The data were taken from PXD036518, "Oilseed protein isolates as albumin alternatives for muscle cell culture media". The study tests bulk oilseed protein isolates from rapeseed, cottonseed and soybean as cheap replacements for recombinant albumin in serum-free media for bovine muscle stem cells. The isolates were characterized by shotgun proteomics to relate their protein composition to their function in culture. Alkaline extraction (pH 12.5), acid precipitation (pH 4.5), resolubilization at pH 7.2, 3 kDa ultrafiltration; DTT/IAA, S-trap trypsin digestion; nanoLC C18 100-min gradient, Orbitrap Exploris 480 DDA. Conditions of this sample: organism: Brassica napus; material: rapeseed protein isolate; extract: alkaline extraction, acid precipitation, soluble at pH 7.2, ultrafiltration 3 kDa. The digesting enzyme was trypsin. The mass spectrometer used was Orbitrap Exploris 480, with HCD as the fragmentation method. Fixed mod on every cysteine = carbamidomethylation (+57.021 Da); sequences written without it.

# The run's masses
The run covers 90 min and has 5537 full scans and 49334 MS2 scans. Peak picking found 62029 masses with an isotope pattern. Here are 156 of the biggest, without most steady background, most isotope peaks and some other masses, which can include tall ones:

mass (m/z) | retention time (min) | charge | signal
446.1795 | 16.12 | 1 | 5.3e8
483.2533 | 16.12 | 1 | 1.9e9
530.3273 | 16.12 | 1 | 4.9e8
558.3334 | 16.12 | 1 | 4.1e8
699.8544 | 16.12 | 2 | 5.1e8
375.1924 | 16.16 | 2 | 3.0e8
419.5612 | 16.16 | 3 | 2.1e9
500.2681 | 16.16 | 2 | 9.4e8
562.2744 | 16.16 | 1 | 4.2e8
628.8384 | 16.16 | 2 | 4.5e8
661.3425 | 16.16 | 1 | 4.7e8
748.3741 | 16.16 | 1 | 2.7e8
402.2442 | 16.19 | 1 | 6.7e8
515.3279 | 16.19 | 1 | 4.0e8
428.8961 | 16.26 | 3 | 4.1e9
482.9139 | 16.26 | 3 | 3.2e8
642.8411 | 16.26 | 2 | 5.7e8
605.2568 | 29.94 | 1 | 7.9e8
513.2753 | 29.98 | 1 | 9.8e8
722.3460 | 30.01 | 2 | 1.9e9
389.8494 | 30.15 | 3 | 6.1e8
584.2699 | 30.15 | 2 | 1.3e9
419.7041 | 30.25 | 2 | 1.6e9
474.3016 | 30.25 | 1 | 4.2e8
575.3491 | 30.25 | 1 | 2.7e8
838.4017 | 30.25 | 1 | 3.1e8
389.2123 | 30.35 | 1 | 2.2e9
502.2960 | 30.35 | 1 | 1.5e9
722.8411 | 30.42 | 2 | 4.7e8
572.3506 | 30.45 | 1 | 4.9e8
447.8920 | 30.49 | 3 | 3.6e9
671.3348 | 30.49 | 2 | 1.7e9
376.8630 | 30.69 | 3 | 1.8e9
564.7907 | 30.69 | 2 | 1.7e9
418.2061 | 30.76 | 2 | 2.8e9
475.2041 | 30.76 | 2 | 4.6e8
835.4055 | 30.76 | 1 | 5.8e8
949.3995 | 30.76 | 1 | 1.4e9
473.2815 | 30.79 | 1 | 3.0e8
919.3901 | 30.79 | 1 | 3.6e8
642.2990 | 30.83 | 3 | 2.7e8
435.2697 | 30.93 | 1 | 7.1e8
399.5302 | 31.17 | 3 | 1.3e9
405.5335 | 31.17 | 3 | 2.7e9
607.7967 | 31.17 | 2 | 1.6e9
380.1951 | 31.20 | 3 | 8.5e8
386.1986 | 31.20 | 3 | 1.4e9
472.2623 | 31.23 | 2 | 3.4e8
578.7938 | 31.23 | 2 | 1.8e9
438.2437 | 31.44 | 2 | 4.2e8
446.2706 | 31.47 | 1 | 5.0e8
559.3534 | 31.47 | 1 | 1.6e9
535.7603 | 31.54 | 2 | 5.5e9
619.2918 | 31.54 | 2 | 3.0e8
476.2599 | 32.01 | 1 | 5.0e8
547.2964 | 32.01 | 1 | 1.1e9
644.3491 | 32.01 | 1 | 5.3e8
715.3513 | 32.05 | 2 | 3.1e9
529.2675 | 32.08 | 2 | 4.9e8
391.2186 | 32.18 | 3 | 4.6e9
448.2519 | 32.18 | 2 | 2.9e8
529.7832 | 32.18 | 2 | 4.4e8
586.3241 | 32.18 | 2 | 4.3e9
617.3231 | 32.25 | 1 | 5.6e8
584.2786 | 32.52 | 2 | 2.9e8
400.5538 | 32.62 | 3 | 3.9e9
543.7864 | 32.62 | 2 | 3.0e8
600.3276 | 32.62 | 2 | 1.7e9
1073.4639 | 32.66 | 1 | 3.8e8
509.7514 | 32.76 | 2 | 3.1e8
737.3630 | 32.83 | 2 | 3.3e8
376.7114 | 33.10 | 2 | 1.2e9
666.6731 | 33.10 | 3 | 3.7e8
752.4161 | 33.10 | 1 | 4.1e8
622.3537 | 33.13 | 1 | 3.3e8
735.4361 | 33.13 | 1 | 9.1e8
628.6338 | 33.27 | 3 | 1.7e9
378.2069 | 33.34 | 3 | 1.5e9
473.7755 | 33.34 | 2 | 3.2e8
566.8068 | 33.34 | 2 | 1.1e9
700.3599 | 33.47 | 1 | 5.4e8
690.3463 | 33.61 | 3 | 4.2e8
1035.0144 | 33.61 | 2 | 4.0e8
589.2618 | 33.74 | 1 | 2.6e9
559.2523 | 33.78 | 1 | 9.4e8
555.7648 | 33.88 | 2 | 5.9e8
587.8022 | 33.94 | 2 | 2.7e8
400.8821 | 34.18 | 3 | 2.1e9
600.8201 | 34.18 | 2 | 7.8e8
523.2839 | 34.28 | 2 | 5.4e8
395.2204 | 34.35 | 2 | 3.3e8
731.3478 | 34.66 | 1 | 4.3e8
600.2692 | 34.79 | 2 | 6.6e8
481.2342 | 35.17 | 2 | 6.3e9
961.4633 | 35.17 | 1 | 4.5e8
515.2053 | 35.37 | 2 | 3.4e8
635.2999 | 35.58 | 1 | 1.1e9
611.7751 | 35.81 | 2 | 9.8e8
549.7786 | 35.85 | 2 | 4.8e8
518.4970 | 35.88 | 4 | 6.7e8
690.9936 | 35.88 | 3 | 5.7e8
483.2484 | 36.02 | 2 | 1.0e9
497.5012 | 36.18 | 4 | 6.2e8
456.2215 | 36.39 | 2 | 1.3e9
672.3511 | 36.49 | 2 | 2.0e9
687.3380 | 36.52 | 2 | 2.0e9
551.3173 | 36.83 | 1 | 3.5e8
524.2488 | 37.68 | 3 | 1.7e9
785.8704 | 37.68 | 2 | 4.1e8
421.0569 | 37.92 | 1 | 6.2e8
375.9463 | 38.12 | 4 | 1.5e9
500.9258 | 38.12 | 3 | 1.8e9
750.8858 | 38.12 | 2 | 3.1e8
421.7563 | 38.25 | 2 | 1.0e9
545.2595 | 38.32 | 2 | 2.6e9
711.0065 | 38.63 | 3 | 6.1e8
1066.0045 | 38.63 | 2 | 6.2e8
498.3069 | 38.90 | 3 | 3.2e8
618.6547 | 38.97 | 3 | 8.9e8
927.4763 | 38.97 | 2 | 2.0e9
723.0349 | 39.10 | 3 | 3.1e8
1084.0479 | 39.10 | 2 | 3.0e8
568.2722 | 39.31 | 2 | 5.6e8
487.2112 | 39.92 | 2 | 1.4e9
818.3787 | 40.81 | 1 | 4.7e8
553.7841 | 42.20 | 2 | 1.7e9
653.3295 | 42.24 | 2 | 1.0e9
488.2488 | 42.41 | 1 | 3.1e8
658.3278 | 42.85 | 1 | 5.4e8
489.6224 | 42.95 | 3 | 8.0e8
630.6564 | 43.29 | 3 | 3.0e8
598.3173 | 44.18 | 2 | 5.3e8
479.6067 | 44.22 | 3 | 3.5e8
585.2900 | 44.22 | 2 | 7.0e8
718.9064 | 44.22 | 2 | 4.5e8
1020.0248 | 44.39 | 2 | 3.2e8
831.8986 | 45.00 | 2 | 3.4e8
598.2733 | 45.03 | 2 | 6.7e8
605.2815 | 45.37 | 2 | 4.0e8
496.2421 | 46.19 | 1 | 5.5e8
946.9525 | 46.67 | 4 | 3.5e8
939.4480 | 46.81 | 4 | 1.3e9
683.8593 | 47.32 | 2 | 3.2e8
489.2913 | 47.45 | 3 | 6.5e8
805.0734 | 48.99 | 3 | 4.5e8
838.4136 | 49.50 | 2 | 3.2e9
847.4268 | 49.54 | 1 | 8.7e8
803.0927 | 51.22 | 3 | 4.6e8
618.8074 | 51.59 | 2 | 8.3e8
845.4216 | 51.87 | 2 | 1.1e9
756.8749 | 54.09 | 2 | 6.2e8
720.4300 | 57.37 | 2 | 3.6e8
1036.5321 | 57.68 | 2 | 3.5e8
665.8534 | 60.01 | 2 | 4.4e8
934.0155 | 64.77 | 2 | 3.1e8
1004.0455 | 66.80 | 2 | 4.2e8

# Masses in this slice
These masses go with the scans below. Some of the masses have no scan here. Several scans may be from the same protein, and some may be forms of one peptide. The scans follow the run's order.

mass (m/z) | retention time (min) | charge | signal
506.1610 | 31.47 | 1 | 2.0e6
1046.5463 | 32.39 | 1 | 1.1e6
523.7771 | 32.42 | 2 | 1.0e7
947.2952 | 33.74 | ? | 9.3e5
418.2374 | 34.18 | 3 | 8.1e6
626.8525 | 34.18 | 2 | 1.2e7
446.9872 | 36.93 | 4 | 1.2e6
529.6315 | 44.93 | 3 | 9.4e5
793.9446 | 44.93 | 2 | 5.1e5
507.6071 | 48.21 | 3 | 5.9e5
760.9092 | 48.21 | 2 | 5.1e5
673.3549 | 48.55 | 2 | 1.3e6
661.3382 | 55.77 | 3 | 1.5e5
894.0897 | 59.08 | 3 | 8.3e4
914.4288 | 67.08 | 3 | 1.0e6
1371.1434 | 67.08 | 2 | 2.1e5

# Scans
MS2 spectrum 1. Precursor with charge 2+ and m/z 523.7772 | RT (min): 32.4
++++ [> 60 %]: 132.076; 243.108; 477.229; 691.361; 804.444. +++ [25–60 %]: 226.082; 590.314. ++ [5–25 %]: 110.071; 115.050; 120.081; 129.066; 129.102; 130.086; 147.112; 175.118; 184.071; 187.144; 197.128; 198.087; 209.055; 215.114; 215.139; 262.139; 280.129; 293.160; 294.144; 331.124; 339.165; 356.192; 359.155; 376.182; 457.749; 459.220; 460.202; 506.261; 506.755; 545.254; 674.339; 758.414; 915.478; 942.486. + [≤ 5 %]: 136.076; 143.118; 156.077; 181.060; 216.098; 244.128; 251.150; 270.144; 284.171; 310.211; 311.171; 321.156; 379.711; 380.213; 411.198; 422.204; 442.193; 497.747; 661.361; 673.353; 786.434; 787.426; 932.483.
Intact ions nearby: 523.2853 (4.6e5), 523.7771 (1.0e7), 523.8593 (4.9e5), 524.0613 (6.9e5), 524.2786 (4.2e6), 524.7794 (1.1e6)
Marked peaks: 147.112 -> y1 +K | 262.139 -> y2 +D | 376.182 -> y3 +N | 477.229 -> y4 +T | 590.314 -> y5 +I | 691.361 -> y6 +T | 804.444 -> y7 +I | 243.108 -> b2 +NQ | 356.192 -> b3 +I | 129.102 -> y1-H2O | 130.086 -> y1-NH3 | 244.128 -> y2-H2O | 359.155 -> y3-NH3 | 459.220 -> y4-H2O | 460.202 -> y4-NH3 | 673.353 -> y6-H2O | 674.339 -> y6-NH3 | 786.434 -> y7-H2O | 915.478 -> y8-NH3 | 457.749 -> y8-H2O^2 | 226.082 -> b2-NH3 | 339.165 -> b3-NH3 | 215.114 -> a2 | 187.144 -> internal-IT-CO | 197.128 -> internal-IT-H2O | 198.087 -> internal-TN-H2O | 215.139 -> internal-IT | 216.098 -> internal-TN | 331.124 -> internal-TND
Best candidate: NQITITNDK
Conf.: 99%
Protein: Heat shock 70 kDa protein (HID58_095012, A0ABQ7X7M5)

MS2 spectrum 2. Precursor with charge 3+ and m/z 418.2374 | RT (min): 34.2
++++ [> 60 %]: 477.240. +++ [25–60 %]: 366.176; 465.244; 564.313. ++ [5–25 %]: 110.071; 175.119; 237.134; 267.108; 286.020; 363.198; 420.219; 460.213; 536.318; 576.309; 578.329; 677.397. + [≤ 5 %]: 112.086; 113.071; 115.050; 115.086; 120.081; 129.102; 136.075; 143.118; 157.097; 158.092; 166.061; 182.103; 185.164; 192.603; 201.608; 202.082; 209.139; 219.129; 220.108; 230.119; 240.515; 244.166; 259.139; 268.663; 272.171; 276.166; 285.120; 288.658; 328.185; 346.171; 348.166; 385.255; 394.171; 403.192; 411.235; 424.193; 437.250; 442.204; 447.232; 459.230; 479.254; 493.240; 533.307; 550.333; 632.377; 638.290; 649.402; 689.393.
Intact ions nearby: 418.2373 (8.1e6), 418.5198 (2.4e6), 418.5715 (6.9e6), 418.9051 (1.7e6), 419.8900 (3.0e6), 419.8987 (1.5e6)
Marked peaks: 175.119 -> y1 +R | 276.166 -> y2 +T | 363.198 -> y3 +S | 182.103 -> y3^2 | 420.219 -> y4 +G | 477.240 -> y5 +G | 576.309 -> y6 +V | 288.658 -> y6^2 | 689.393 -> y7 +L | 237.134 -> b2 +VH | 366.176 -> b3 +E | 465.244 -> b4 +V | 564.313 -> b5 +V | 677.397 -> b6 +L | 158.092 -> y1-NH3 | 259.139 -> y2-NH3 | 346.171 -> y3-NH3 | 403.192 -> y4-NH3 | 201.608 -> y4-H2O^2 | 459.230 -> y5-H2O | 460.213 -> y5-NH3 | 230.119 -> y5-H2O^2 | 348.166 -> b3-H2O | 447.232 -> b4-H2O | 209.139 -> a2 | 437.250 -> a4 | 536.318 -> a5 | 649.402 -> a6 | 115.050 -> internal-GG | 129.102 -> internal-VG-CO | 157.097 -> internal-VG | 202.082 -> internal-GGS | 267.108 -> internal-HE | 328.185 -> internal-EVV | 110.071 -> Imm-H | 112.086 -> Imm-R-NH3
Best candidate: VHEVVLVGGSTR
Conf.: 99%
Protein: Heat shock 70 kDa protein (HID58_095012, A0ABQ7X7M5)

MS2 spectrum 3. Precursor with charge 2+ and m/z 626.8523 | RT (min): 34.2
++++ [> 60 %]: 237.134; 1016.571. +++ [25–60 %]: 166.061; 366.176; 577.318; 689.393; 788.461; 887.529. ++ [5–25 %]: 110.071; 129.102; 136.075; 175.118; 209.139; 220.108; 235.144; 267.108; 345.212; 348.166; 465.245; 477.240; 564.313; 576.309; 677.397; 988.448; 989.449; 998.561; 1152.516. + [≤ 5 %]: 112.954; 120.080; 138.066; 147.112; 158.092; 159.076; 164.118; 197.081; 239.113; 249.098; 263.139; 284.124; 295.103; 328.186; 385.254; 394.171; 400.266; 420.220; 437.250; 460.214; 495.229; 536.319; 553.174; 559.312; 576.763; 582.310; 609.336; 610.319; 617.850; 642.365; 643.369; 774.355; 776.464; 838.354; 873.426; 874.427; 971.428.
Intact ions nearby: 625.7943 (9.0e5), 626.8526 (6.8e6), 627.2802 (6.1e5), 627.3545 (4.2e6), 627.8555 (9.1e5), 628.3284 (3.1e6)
The same neutral mass as scan 2, at another charge and at about the same time. Shared peaks include scan 2's b4, b5, b6, y1, y4, y5, y6 and y7.
Marked peaks: 175.118 -> y1 +R | 420.220 -> y4 +GST | 477.240 -> y5 +G | 576.309 -> y6 +V | 689.393 -> y7 +L | 788.461 -> y8 +V | 887.529 -> y9 +V | 1016.571 -> y10 +E | 577.318 -> y11^2 +H | 237.134 -> b2 +VH | 366.176 -> b3 +E | 465.245 -> b4 +V | 564.313 -> b5 +V | 677.397 -> b6 +L | 776.464 -> b7 +V | 158.092 -> y1-NH3 | 460.214 -> y5-NH3 | 998.561 -> y10-H2O | 348.166 -> b3-H2O | 209.139 -> a2 | 437.250 -> a4 | 536.319 -> a5 | 617.850 -> p-H2O^2 | 239.113 -> internal-HE-CO | 249.098 -> internal-HE-H2O | 267.108 -> internal-HE | 328.186 -> internal-EVV | 110.071 -> Imm-H
Best candidate: VHEVVLVGGSTR
Conf.: 99%
Protein: Heat shock 70 kDa protein (HID58_095012, A0ABQ7X7M5)

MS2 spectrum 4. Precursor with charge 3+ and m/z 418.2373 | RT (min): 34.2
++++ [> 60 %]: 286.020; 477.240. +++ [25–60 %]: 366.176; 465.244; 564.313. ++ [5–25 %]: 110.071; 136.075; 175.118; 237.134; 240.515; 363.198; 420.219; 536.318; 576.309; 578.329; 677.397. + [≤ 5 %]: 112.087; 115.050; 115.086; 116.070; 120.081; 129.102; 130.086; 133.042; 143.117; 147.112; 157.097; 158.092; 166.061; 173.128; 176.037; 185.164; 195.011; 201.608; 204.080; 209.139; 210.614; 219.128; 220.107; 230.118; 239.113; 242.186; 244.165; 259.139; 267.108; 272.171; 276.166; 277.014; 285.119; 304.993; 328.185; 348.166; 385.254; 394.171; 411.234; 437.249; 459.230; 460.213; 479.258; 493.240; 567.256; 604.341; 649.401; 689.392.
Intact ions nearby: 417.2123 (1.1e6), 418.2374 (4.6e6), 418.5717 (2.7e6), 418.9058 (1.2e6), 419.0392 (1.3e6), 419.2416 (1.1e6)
Same neutral mass as scan 3, at another charge and at about the same time. The peaks in common include scan 3's b4, b5, b6, y1, y4, y5, y6 and y7.
Marked peaks: 175.118 -> y1 +R | 276.166 -> y2 +T | 363.198 -> y3 +S | 420.219 -> y4 +G | 210.614 -> y4^2 | 477.240 -> y5 +G | 576.309 -> y6 +V | 689.392 -> y7 +L | 237.134 -> b2 +VH | 366.176 -> b3 +E | 465.244 -> b4 +V | 564.313 -> b5 +V | 677.397 -> b6 +L | 158.092 -> y1-NH3 | 259.139 -> y2-NH3 | 201.608 -> y4-H2O^2 | 459.230 -> y5-H2O | 460.213 -> y5-NH3 | 230.118 -> y5-H2O^2 | 348.166 -> b3-H2O | 209.139 -> a2 | 437.249 -> a4 | 536.318 -> a5 | 649.401 -> a6 | 115.050 -> internal-GG | 129.102 -> internal-VG-CO | 157.097 -> internal-VG | 239.113 -> internal-HE-CO | 267.108 -> internal-HE | 328.185 -> internal-EVV | 110.071 -> Imm-H | 112.087 -> Imm-R-NH3
Best candidate: VHEVVLVGGSTR
Conf.: 99%
Protein: Heat shock 70 kDa protein (HID58_095012, A0ABQ7X7M5)

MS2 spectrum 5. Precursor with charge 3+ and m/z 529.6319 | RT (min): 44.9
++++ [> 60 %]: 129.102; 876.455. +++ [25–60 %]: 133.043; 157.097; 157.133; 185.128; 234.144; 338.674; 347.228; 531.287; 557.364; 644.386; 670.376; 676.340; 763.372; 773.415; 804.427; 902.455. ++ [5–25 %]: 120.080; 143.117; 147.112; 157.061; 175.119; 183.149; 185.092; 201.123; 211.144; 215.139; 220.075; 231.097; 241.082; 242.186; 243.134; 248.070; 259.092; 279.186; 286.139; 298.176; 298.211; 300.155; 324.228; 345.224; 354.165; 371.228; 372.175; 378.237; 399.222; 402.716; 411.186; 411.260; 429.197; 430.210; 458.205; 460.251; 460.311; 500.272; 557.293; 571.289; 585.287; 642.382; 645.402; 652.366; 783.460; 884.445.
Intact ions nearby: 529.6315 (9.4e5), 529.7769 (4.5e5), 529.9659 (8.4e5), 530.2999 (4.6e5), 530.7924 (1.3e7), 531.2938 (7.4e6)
Marked peaks: 147.112 -> y1 +K | 234.144 -> y2 +S | 347.228 -> y3 +I | 460.311 -> y4 +I | 557.364 -> y5 +P | 279.186 -> y5^2 | 804.427 -> y7 +CS | 402.716 -> y7^2 | 242.186 -> b2 +LK | 371.228 -> b3 +E | 670.376 -> b6 +LEG | 783.460 -> b7 +I | 129.102 -> y1-H2O | 298.176 -> b5-H2O^2 | 652.366 -> b6-H2O | 642.382 -> a6 | 300.155 -> internal-LEG | 324.228 -> internal-PII | 354.165 -> internal-ELE-H2O | 372.175 -> internal-ELE | 411.260 -> internal-SPII | 429.197 -> internal-ELEG | 458.205 -> internal-ICSP | 500.272 -> internal-KELE | 133.043 -> Imm-C(cam)
Best candidate: LKELEGICSPIISK
Conf.: 99%
Protein: Heat shock 70 kDa protein (HID58_095012, A0ABQ7X7M5)

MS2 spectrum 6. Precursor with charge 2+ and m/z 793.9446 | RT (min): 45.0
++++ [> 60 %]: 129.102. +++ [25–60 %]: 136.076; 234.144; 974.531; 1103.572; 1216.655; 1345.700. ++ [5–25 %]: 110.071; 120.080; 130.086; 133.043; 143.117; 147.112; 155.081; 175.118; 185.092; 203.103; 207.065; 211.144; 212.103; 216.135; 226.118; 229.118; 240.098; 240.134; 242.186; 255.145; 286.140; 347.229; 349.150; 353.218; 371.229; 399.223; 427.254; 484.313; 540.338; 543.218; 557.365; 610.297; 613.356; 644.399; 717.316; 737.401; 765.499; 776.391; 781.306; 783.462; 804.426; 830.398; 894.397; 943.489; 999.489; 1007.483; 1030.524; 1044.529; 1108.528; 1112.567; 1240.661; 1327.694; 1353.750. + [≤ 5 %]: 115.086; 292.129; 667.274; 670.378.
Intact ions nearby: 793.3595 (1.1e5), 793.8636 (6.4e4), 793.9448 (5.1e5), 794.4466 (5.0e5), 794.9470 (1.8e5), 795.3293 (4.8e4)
Same neutral mass as scan 5, in a different charge state and at about the same time. Shared peaks include scan 5's b3, b6, b7, y1, y2, y3, y5 and y7.
Marked peaks: 147.112 -> y1 +K | 234.144 -> y2 +S | 347.229 -> y3 +I | 557.365 -> y5 +PI | 644.399 -> y6 +S | 804.426 -> y7 +C | 974.531 -> y9 +GI | 1103.572 -> y10 +E | 1216.655 -> y11 +L | 1345.700 -> y12 +E | 737.401 -> y13^2 +K | 242.186 -> b2 +LK | 371.229 -> b3 +E | 484.313 -> b4 +L | 613.356 -> b5 +E | 670.378 -> b6 +G | 783.462 -> b7 +I | 943.489 -> b8 +C | 1030.524 -> b9 +S | 1240.661 -> b11 +PI | 1353.750 -> b12 +I | 129.102 -> y1-H2O | 130.086 -> y1-NH3 | 216.135 -> y2-H2O | 540.338 -> y5-NH3 | 1327.694 -> y12-H2O | 353.218 -> b3-H2O | 185.092 -> internal-SP | 211.144 -> internal-PI | 133.043 -> Imm-C(cam)
Best candidate: LKELEGICSPIISK
Conf.: 99%
Protein: Heat shock 70 kDa protein (HID58_095012, A0ABQ7X7M5)

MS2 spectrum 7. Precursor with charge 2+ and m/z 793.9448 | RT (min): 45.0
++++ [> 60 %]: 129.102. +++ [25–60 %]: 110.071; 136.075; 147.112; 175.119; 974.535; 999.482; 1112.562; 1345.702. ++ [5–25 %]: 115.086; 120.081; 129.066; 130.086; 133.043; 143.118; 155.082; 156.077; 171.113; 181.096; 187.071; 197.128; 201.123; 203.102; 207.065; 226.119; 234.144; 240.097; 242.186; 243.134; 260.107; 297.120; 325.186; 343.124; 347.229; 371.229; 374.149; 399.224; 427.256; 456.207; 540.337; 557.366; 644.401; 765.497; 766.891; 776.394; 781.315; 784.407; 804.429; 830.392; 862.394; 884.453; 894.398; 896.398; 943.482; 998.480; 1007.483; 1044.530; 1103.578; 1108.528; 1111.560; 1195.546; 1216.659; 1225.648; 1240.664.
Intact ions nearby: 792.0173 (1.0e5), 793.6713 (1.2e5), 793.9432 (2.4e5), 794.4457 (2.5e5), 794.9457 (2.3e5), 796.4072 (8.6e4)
The same precursor as scan 6 and at about the same time. Shared peaks include that scan's y3, y5, y6, y7, y9, y10, y11 and y12.
Marked peaks: 147.112 -> y1 +K | 234.144 -> y2 +S | 347.229 -> y3 +I | 557.366 -> y5 +PI | 644.401 -> y6 +S | 804.429 -> y7 +C | 974.535 -> y9 +GI | 1103.578 -> y10 +E | 1216.659 -> y11 +L | 1345.702 -> y12 +E | 242.186 -> b2 +LK | 371.229 -> b3 +E | 1240.664 -> b11 | 129.102 -> y1-H2O | 130.086 -> y1-NH3 | 540.337 -> y5-NH3 | 133.043 -> Imm-C(cam)
Best candidate: LKELEGICSPIISK
Conf.: 99%
Protein: Heat shock 70 kDa protein (HID58_095012, A0ABQ7X7M5)

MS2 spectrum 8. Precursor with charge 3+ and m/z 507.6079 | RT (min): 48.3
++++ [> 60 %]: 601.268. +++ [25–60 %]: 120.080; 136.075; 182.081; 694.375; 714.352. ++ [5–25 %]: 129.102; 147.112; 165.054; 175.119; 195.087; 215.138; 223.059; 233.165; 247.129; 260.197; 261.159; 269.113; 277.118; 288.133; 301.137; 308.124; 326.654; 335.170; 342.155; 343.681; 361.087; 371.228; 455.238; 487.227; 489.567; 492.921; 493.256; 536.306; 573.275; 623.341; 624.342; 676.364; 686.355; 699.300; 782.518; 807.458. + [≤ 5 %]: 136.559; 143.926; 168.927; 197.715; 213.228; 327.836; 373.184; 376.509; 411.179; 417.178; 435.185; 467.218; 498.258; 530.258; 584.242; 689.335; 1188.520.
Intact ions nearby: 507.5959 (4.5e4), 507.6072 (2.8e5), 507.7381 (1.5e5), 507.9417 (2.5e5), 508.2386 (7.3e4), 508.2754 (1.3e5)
Marked peaks: 147.112 -> y1 +K | 260.197 -> y2 +L | 536.306 -> y4 +FE | 694.375 -> y6 +GT | 807.458 -> y7 +L | 373.184 -> b3 +TRD | 487.227 -> b4 +N | 601.268 -> b5 +N | 301.137 -> b5^2 | 714.352 -> b6 +L | 493.256 -> b9^2 +LGT | 129.102 -> y1-H2O | 371.228 -> y3-H2O | 676.364 -> y6-H2O | 584.242 -> b5-NH3 | 573.275 -> a5 | 686.355 -> a6 | 277.118 -> internal-FE | 435.185 -> internal-GTFE | 120.080 -> Imm-F
Best candidate: TRDNNLLGTFELK
Conf.: 99%
Protein: Heat shock 70 kDa protein (HID58_095012, A0ABQ7X7M5)

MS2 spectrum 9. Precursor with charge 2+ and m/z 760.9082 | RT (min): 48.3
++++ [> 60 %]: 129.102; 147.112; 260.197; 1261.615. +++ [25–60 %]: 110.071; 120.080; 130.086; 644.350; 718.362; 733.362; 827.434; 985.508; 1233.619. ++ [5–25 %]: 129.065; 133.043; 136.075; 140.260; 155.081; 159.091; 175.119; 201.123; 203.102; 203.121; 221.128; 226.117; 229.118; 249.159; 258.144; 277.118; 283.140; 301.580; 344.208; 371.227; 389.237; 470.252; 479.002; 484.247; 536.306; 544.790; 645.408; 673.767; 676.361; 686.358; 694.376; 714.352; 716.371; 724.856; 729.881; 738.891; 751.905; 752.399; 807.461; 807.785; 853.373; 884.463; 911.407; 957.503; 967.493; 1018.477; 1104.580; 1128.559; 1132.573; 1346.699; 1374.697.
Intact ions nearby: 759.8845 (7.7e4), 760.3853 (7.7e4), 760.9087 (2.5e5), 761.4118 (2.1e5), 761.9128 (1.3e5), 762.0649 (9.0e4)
The same neutral mass as scan 8, in a different charge state and at about the same time. Shared peaks include that scan's b6, y1, y2, y4, y6 and y7.
Marked peaks: 147.112 -> y1 +K | 260.197 -> y2 +L | 389.237 -> y3 +E | 536.306 -> y4 +F | 694.376 -> y6 +GT | 807.461 -> y7 +L | 714.352 -> b6 | 827.434 -> b7 +L | 884.463 -> b8 +G | 985.508 -> b9 +T | 1132.573 -> b10 +F | 1261.615 -> b11 +E | 1374.697 -> b12 +L | 129.102 -> y1-H2O | 130.086 -> y1-NH3 | 371.227 -> y3-H2O | 676.361 -> y6-H2O | 967.493 -> b9-H2O | 484.247 -> b9-H2O^2 | 686.358 -> a6 | 1104.580 -> a10 | 1233.619 -> a11 | 1346.699 -> a12 | 751.905 -> p-H2O^2 | 752.399 -> p-NH3^2 | 277.118 -> internal-FE | 120.080 -> Imm-F
Best candidate: TRDNNLLGTFELK
Conf.: 99%
Protein: Heat shock 70 kDa protein (HID58_095012, A0ABQ7X7M5)

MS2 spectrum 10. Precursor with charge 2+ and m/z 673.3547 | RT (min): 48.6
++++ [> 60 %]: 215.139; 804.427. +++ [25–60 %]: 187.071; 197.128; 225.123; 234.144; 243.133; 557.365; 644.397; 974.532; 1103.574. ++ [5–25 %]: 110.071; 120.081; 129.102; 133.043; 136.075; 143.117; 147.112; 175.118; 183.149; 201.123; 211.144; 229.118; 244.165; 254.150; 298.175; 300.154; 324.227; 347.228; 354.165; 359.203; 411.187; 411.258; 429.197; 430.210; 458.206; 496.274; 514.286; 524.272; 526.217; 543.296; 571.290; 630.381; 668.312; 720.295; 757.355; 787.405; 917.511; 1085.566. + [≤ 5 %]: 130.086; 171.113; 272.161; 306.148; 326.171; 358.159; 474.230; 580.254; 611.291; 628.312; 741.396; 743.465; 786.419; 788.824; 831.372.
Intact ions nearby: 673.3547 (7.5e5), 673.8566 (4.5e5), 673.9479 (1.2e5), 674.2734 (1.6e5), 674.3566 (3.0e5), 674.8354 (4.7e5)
Relative to scan 5, the neutral mass is about 241.18 Da lighter. Shared peaks include that scan's y1, y2, y3, y5 and y7. Shifted by that mass: that scan's b6 to 429.197 (b4 here).
Marked peaks: 147.112 -> y1 +K | 234.144 -> y2 +S | 347.228 -> y3 +I | 557.365 -> y5 +PI | 644.397 -> y6 +S | 804.427 -> y7 +C | 917.511 -> y8 +I | 974.532 -> y9 +G | 1103.574 -> y10 +E | 243.133 -> b2 +EL | 429.197 -> b4 +EG | 129.102 -> y1-H2O | 130.086 -> y1-NH3 | 786.419 -> y7-H2O | 787.405 -> y7-NH3 | 1085.566 -> y10-H2O | 225.123 -> b2-H2O | 354.165 -> b3-H2O | 411.187 -> b4-H2O | 524.272 -> b5-H2O | 215.139 -> a2 | 143.117 -> internal-GI-CO | 171.113 -> internal-GI | 183.149 -> internal-PI-CO | 187.071 -> internal-EG | 201.123 -> internal-IS | 211.144 -> internal-PI | 298.175 -> internal-SPI | 300.154 -> internal-LEG | 324.227 -> internal-PII | 411.258 -> internal-SPII | 458.206 -> internal-ICSP | 133.043 -> Imm-C(cam)
Best candidate: ELEGICSPIISK
Conf.: 99%
Protein: Heat shock 70 kDa protein (HID58_095012, A0ABQ7X7M5)

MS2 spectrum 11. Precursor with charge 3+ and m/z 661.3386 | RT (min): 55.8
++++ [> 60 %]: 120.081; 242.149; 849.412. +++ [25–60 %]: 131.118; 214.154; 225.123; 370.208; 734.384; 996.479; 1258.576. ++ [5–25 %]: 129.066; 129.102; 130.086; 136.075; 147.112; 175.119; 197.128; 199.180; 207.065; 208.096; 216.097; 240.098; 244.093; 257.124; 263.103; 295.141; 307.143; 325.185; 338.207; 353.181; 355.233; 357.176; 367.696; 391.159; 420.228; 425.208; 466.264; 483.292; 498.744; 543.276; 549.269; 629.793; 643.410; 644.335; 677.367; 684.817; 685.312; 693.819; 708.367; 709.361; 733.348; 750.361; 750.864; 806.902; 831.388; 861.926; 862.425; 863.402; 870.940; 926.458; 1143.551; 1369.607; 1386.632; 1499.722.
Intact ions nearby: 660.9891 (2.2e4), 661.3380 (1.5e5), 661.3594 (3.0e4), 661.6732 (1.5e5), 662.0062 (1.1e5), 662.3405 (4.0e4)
Marked peaks: 147.112 -> y1 +K | 307.143 -> y2 +C | 420.228 -> y3 +L | 549.269 -> y4 +E | 677.367 -> y5 +K | 734.384 -> y6 +G | 367.696 -> y6^2 | 849.412 -> y7 +N(+0.98) | 425.208 -> y7^2 | 996.479 -> y8 +F | 498.744 -> y8^2 | 1143.551 -> y9 +F | 1258.576 -> y10 +D | 629.793 -> y10^2 | 1386.632 -> y11 +Q | 693.819 -> y11^2 | 1499.722 -> y12 +L | 750.361 -> y12^2 | 806.902 -> y13^2 +L | 870.940 -> y14^2 +Q | 242.149 -> b2 +IQ | 370.208 -> b3 +Q | 483.292 -> b4 +L | 129.102 -> y1-H2O | 130.086 -> y1-NH3 | 1369.607 -> y11-NH3 | 684.817 -> y11-H2O^2 | 685.312 -> y11-NH3^2 | 861.926 -> y14-H2O^2 | 862.425 -> y14-NH3^2 | 926.458 -> y15-NH3^2 | 225.123 -> b2-NH3 | 353.181 -> b3-NH3 | 466.264 -> b4-NH3 | 708.367 -> b12-H2O^2 | 214.154 -> a2 | 216.097 -> internal-QD-CO | 244.093 -> internal-QD | 257.124 -> internal-QQ | 263.103 -> internal-DF | 355.233 -> internal-QLL | 357.176 -> internal-LQD | 391.159 -> internal-QDF | 120.081 -> Imm-F | 750.864 -> y12^2+i
Best candidate: IQQLLQDFFN(+0.98)GKELCK
Conf.: 99%
Protein: Heat shock 70 kDa protein (HID58_095012, A0ABQ7X7M5)

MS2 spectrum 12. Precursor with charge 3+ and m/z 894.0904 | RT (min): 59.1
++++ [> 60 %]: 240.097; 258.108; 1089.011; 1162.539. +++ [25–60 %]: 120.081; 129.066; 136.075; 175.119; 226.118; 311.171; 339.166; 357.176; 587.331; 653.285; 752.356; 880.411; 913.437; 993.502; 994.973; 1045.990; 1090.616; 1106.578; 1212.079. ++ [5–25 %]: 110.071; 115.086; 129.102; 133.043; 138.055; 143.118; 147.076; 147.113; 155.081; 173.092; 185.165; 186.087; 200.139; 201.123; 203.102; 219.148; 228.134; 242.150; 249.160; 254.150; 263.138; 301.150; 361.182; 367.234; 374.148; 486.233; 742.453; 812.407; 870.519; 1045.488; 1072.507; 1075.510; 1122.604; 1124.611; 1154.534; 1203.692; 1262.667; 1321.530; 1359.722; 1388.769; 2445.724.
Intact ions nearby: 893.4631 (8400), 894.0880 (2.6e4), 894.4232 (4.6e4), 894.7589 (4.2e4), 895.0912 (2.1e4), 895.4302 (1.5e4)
Marked peaks: 175.119 -> y1 +R | 361.182 -> y3 +GE | 653.285 -> y5 +YE | 752.356 -> y6 +V | 880.411 -> y7 +Q | 993.502 -> y8 +I | 1106.578 -> y9 +L | 1262.667 -> y11 +GV | 1359.722 -> y12 +P | 913.437 -> y16^2 | 994.973 -> y17^2 +Y | 1045.488 -> y18^2 +T | 1089.011 -> y19^2 +S | 1162.539 -> y20^2 +F | 1212.079 -> y21^2 +V | 258.108 -> b2 +EQ | 357.176 -> b3 +V | 1321.530 -> b11 | 240.097 -> b2-H2O | 339.166 -> b3-H2O | 486.233 -> b4-H2O | 155.081 -> internal-PG | 200.139 -> internal-QV-CO | 226.118 -> internal-QP | 228.134 -> internal-QV | 242.150 -> internal-IQ | 254.150 -> internal-PGV | 263.138 -> internal-VY | 367.234 -> internal-PGVL | 120.081 -> Imm-F | 136.075 -> Imm-Y | 1045.990 -> y18^2+i
Best candidate: EQVFSTYSDNQPGVLIQVYEGER with a sodium ion in place of a proton (+21.982 Da) (unlocalised)
Conf.: 90%
Protein: Heat shock 70 kDa protein (HID58_095012, A0ABQ7X7M5)

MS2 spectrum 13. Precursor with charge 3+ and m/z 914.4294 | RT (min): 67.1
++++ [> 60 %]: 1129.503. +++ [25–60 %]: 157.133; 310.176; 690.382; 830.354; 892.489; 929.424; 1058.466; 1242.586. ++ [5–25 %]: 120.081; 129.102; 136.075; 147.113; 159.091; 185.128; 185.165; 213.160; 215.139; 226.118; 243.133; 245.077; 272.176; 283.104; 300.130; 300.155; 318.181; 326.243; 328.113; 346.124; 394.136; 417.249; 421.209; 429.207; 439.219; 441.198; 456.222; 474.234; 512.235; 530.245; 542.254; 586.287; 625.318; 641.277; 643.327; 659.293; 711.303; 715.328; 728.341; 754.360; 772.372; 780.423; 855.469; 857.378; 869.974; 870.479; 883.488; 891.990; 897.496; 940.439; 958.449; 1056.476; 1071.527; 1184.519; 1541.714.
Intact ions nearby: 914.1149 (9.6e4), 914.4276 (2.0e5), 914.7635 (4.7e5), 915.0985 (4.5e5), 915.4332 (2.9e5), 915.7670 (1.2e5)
Marked peaks: 147.113 -> y1 +K | 310.176 -> y2 +Y | 439.219 -> y3 +E | 586.287 -> y4 +F | 715.328 -> y5 +E | 830.354 -> y6 +D | 929.424 -> y7 +V | 1058.466 -> y8 +E | 1129.503 -> y9 +A | 1242.586 -> y10 +L | 1541.714 -> y13 +GNQ | 185.128 -> b2 +AI | 300.155 -> b3 +D | 530.245 -> b5 +ET | 643.327 -> b6 +I | 772.372 -> b7 +E | 958.449 -> b8 +W | 1071.527 -> b9 +I | 129.102 -> y1-H2O | 421.209 -> y3-H2O | 512.235 -> b5-H2O | 625.318 -> b6-H2O | 754.360 -> b7-H2O | 940.439 -> b8-H2O | 157.133 -> a2 | 215.139 -> internal-TI | 243.133 -> internal-IE | 245.077 -> internal-DE | 300.130 -> internal-GNQ | 328.113 -> internal-DET-H2O | 346.124 -> internal-DET | 120.081 -> Imm-F | 136.075 -> Imm-Y | 159.091 -> Imm-W
Best candidate: AIDETIEWIEGNQLAEVDEFEYK
Conf.: 99%
Protein: Heat shock 70 kDa protein (HID58_095012, A0ABQ7X7M5)

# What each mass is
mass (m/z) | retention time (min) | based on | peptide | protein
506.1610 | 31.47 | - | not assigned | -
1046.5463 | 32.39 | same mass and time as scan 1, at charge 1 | NQITITNDK | Heat shock 70 kDa protein (A0ABQ7X7M5)
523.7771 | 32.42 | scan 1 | NQITITNDK | Heat shock 70 kDa protein (A0ABQ7X7M5)
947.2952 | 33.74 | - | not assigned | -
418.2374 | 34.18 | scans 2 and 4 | VHEVVLVGGSTR | Heat shock 70 kDa protein (A0ABQ7X7M5)
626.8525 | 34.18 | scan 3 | VHEVVLVGGSTR | Heat shock 70 kDa protein (A0ABQ7X7M5)
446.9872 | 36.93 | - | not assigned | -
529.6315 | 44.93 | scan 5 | LKELEGICSPIISK | Heat shock 70 kDa protein (A0ABQ7X7M5)
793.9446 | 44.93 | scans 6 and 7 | LKELEGICSPIISK | Heat shock 70 kDa protein (A0ABQ7X7M5)
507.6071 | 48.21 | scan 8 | TRDNNLLGTFELK | Heat shock 70 kDa protein (A0ABQ7X7M5)
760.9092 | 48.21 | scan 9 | TRDNNLLGTFELK | Heat shock 70 kDa protein (A0ABQ7X7M5)
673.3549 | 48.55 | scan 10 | ELEGICSPIISK | Heat shock 70 kDa protein (A0ABQ7X7M5)
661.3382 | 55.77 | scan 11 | IQQLLQDFFN(+0.98)GKELCK | Heat shock 70 kDa protein (A0ABQ7X7M5)
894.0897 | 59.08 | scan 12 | EQVFSTYSDNQPGVLIQVYEGER and a sodium ion in place of a proton (+21.982 Da), position not fixed by the fragments | Heat shock 70 kDa protein (A0ABQ7X7M5)
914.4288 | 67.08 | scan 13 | AIDETIEWIEGNQLAEVDEFEYK | Heat shock 70 kDa protein (A0ABQ7X7M5)
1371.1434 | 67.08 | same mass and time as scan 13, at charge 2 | AIDETIEWIEGNQLAEVDEFEYK | Heat shock 70 kDa protein (A0ABQ7X7M5)

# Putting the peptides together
- Scans 1, 2, 3, 4, 5, 6, 7, 8, 9, 10, 11, 12 and 13: 8 peptides of Heat shock 70 kDa protein (HID58_095012, A0ABQ7X7M5). These scans cover residues 336-347, 351-366, 430-452, 455-467, 504-512 and 578-614 of its 650 residues.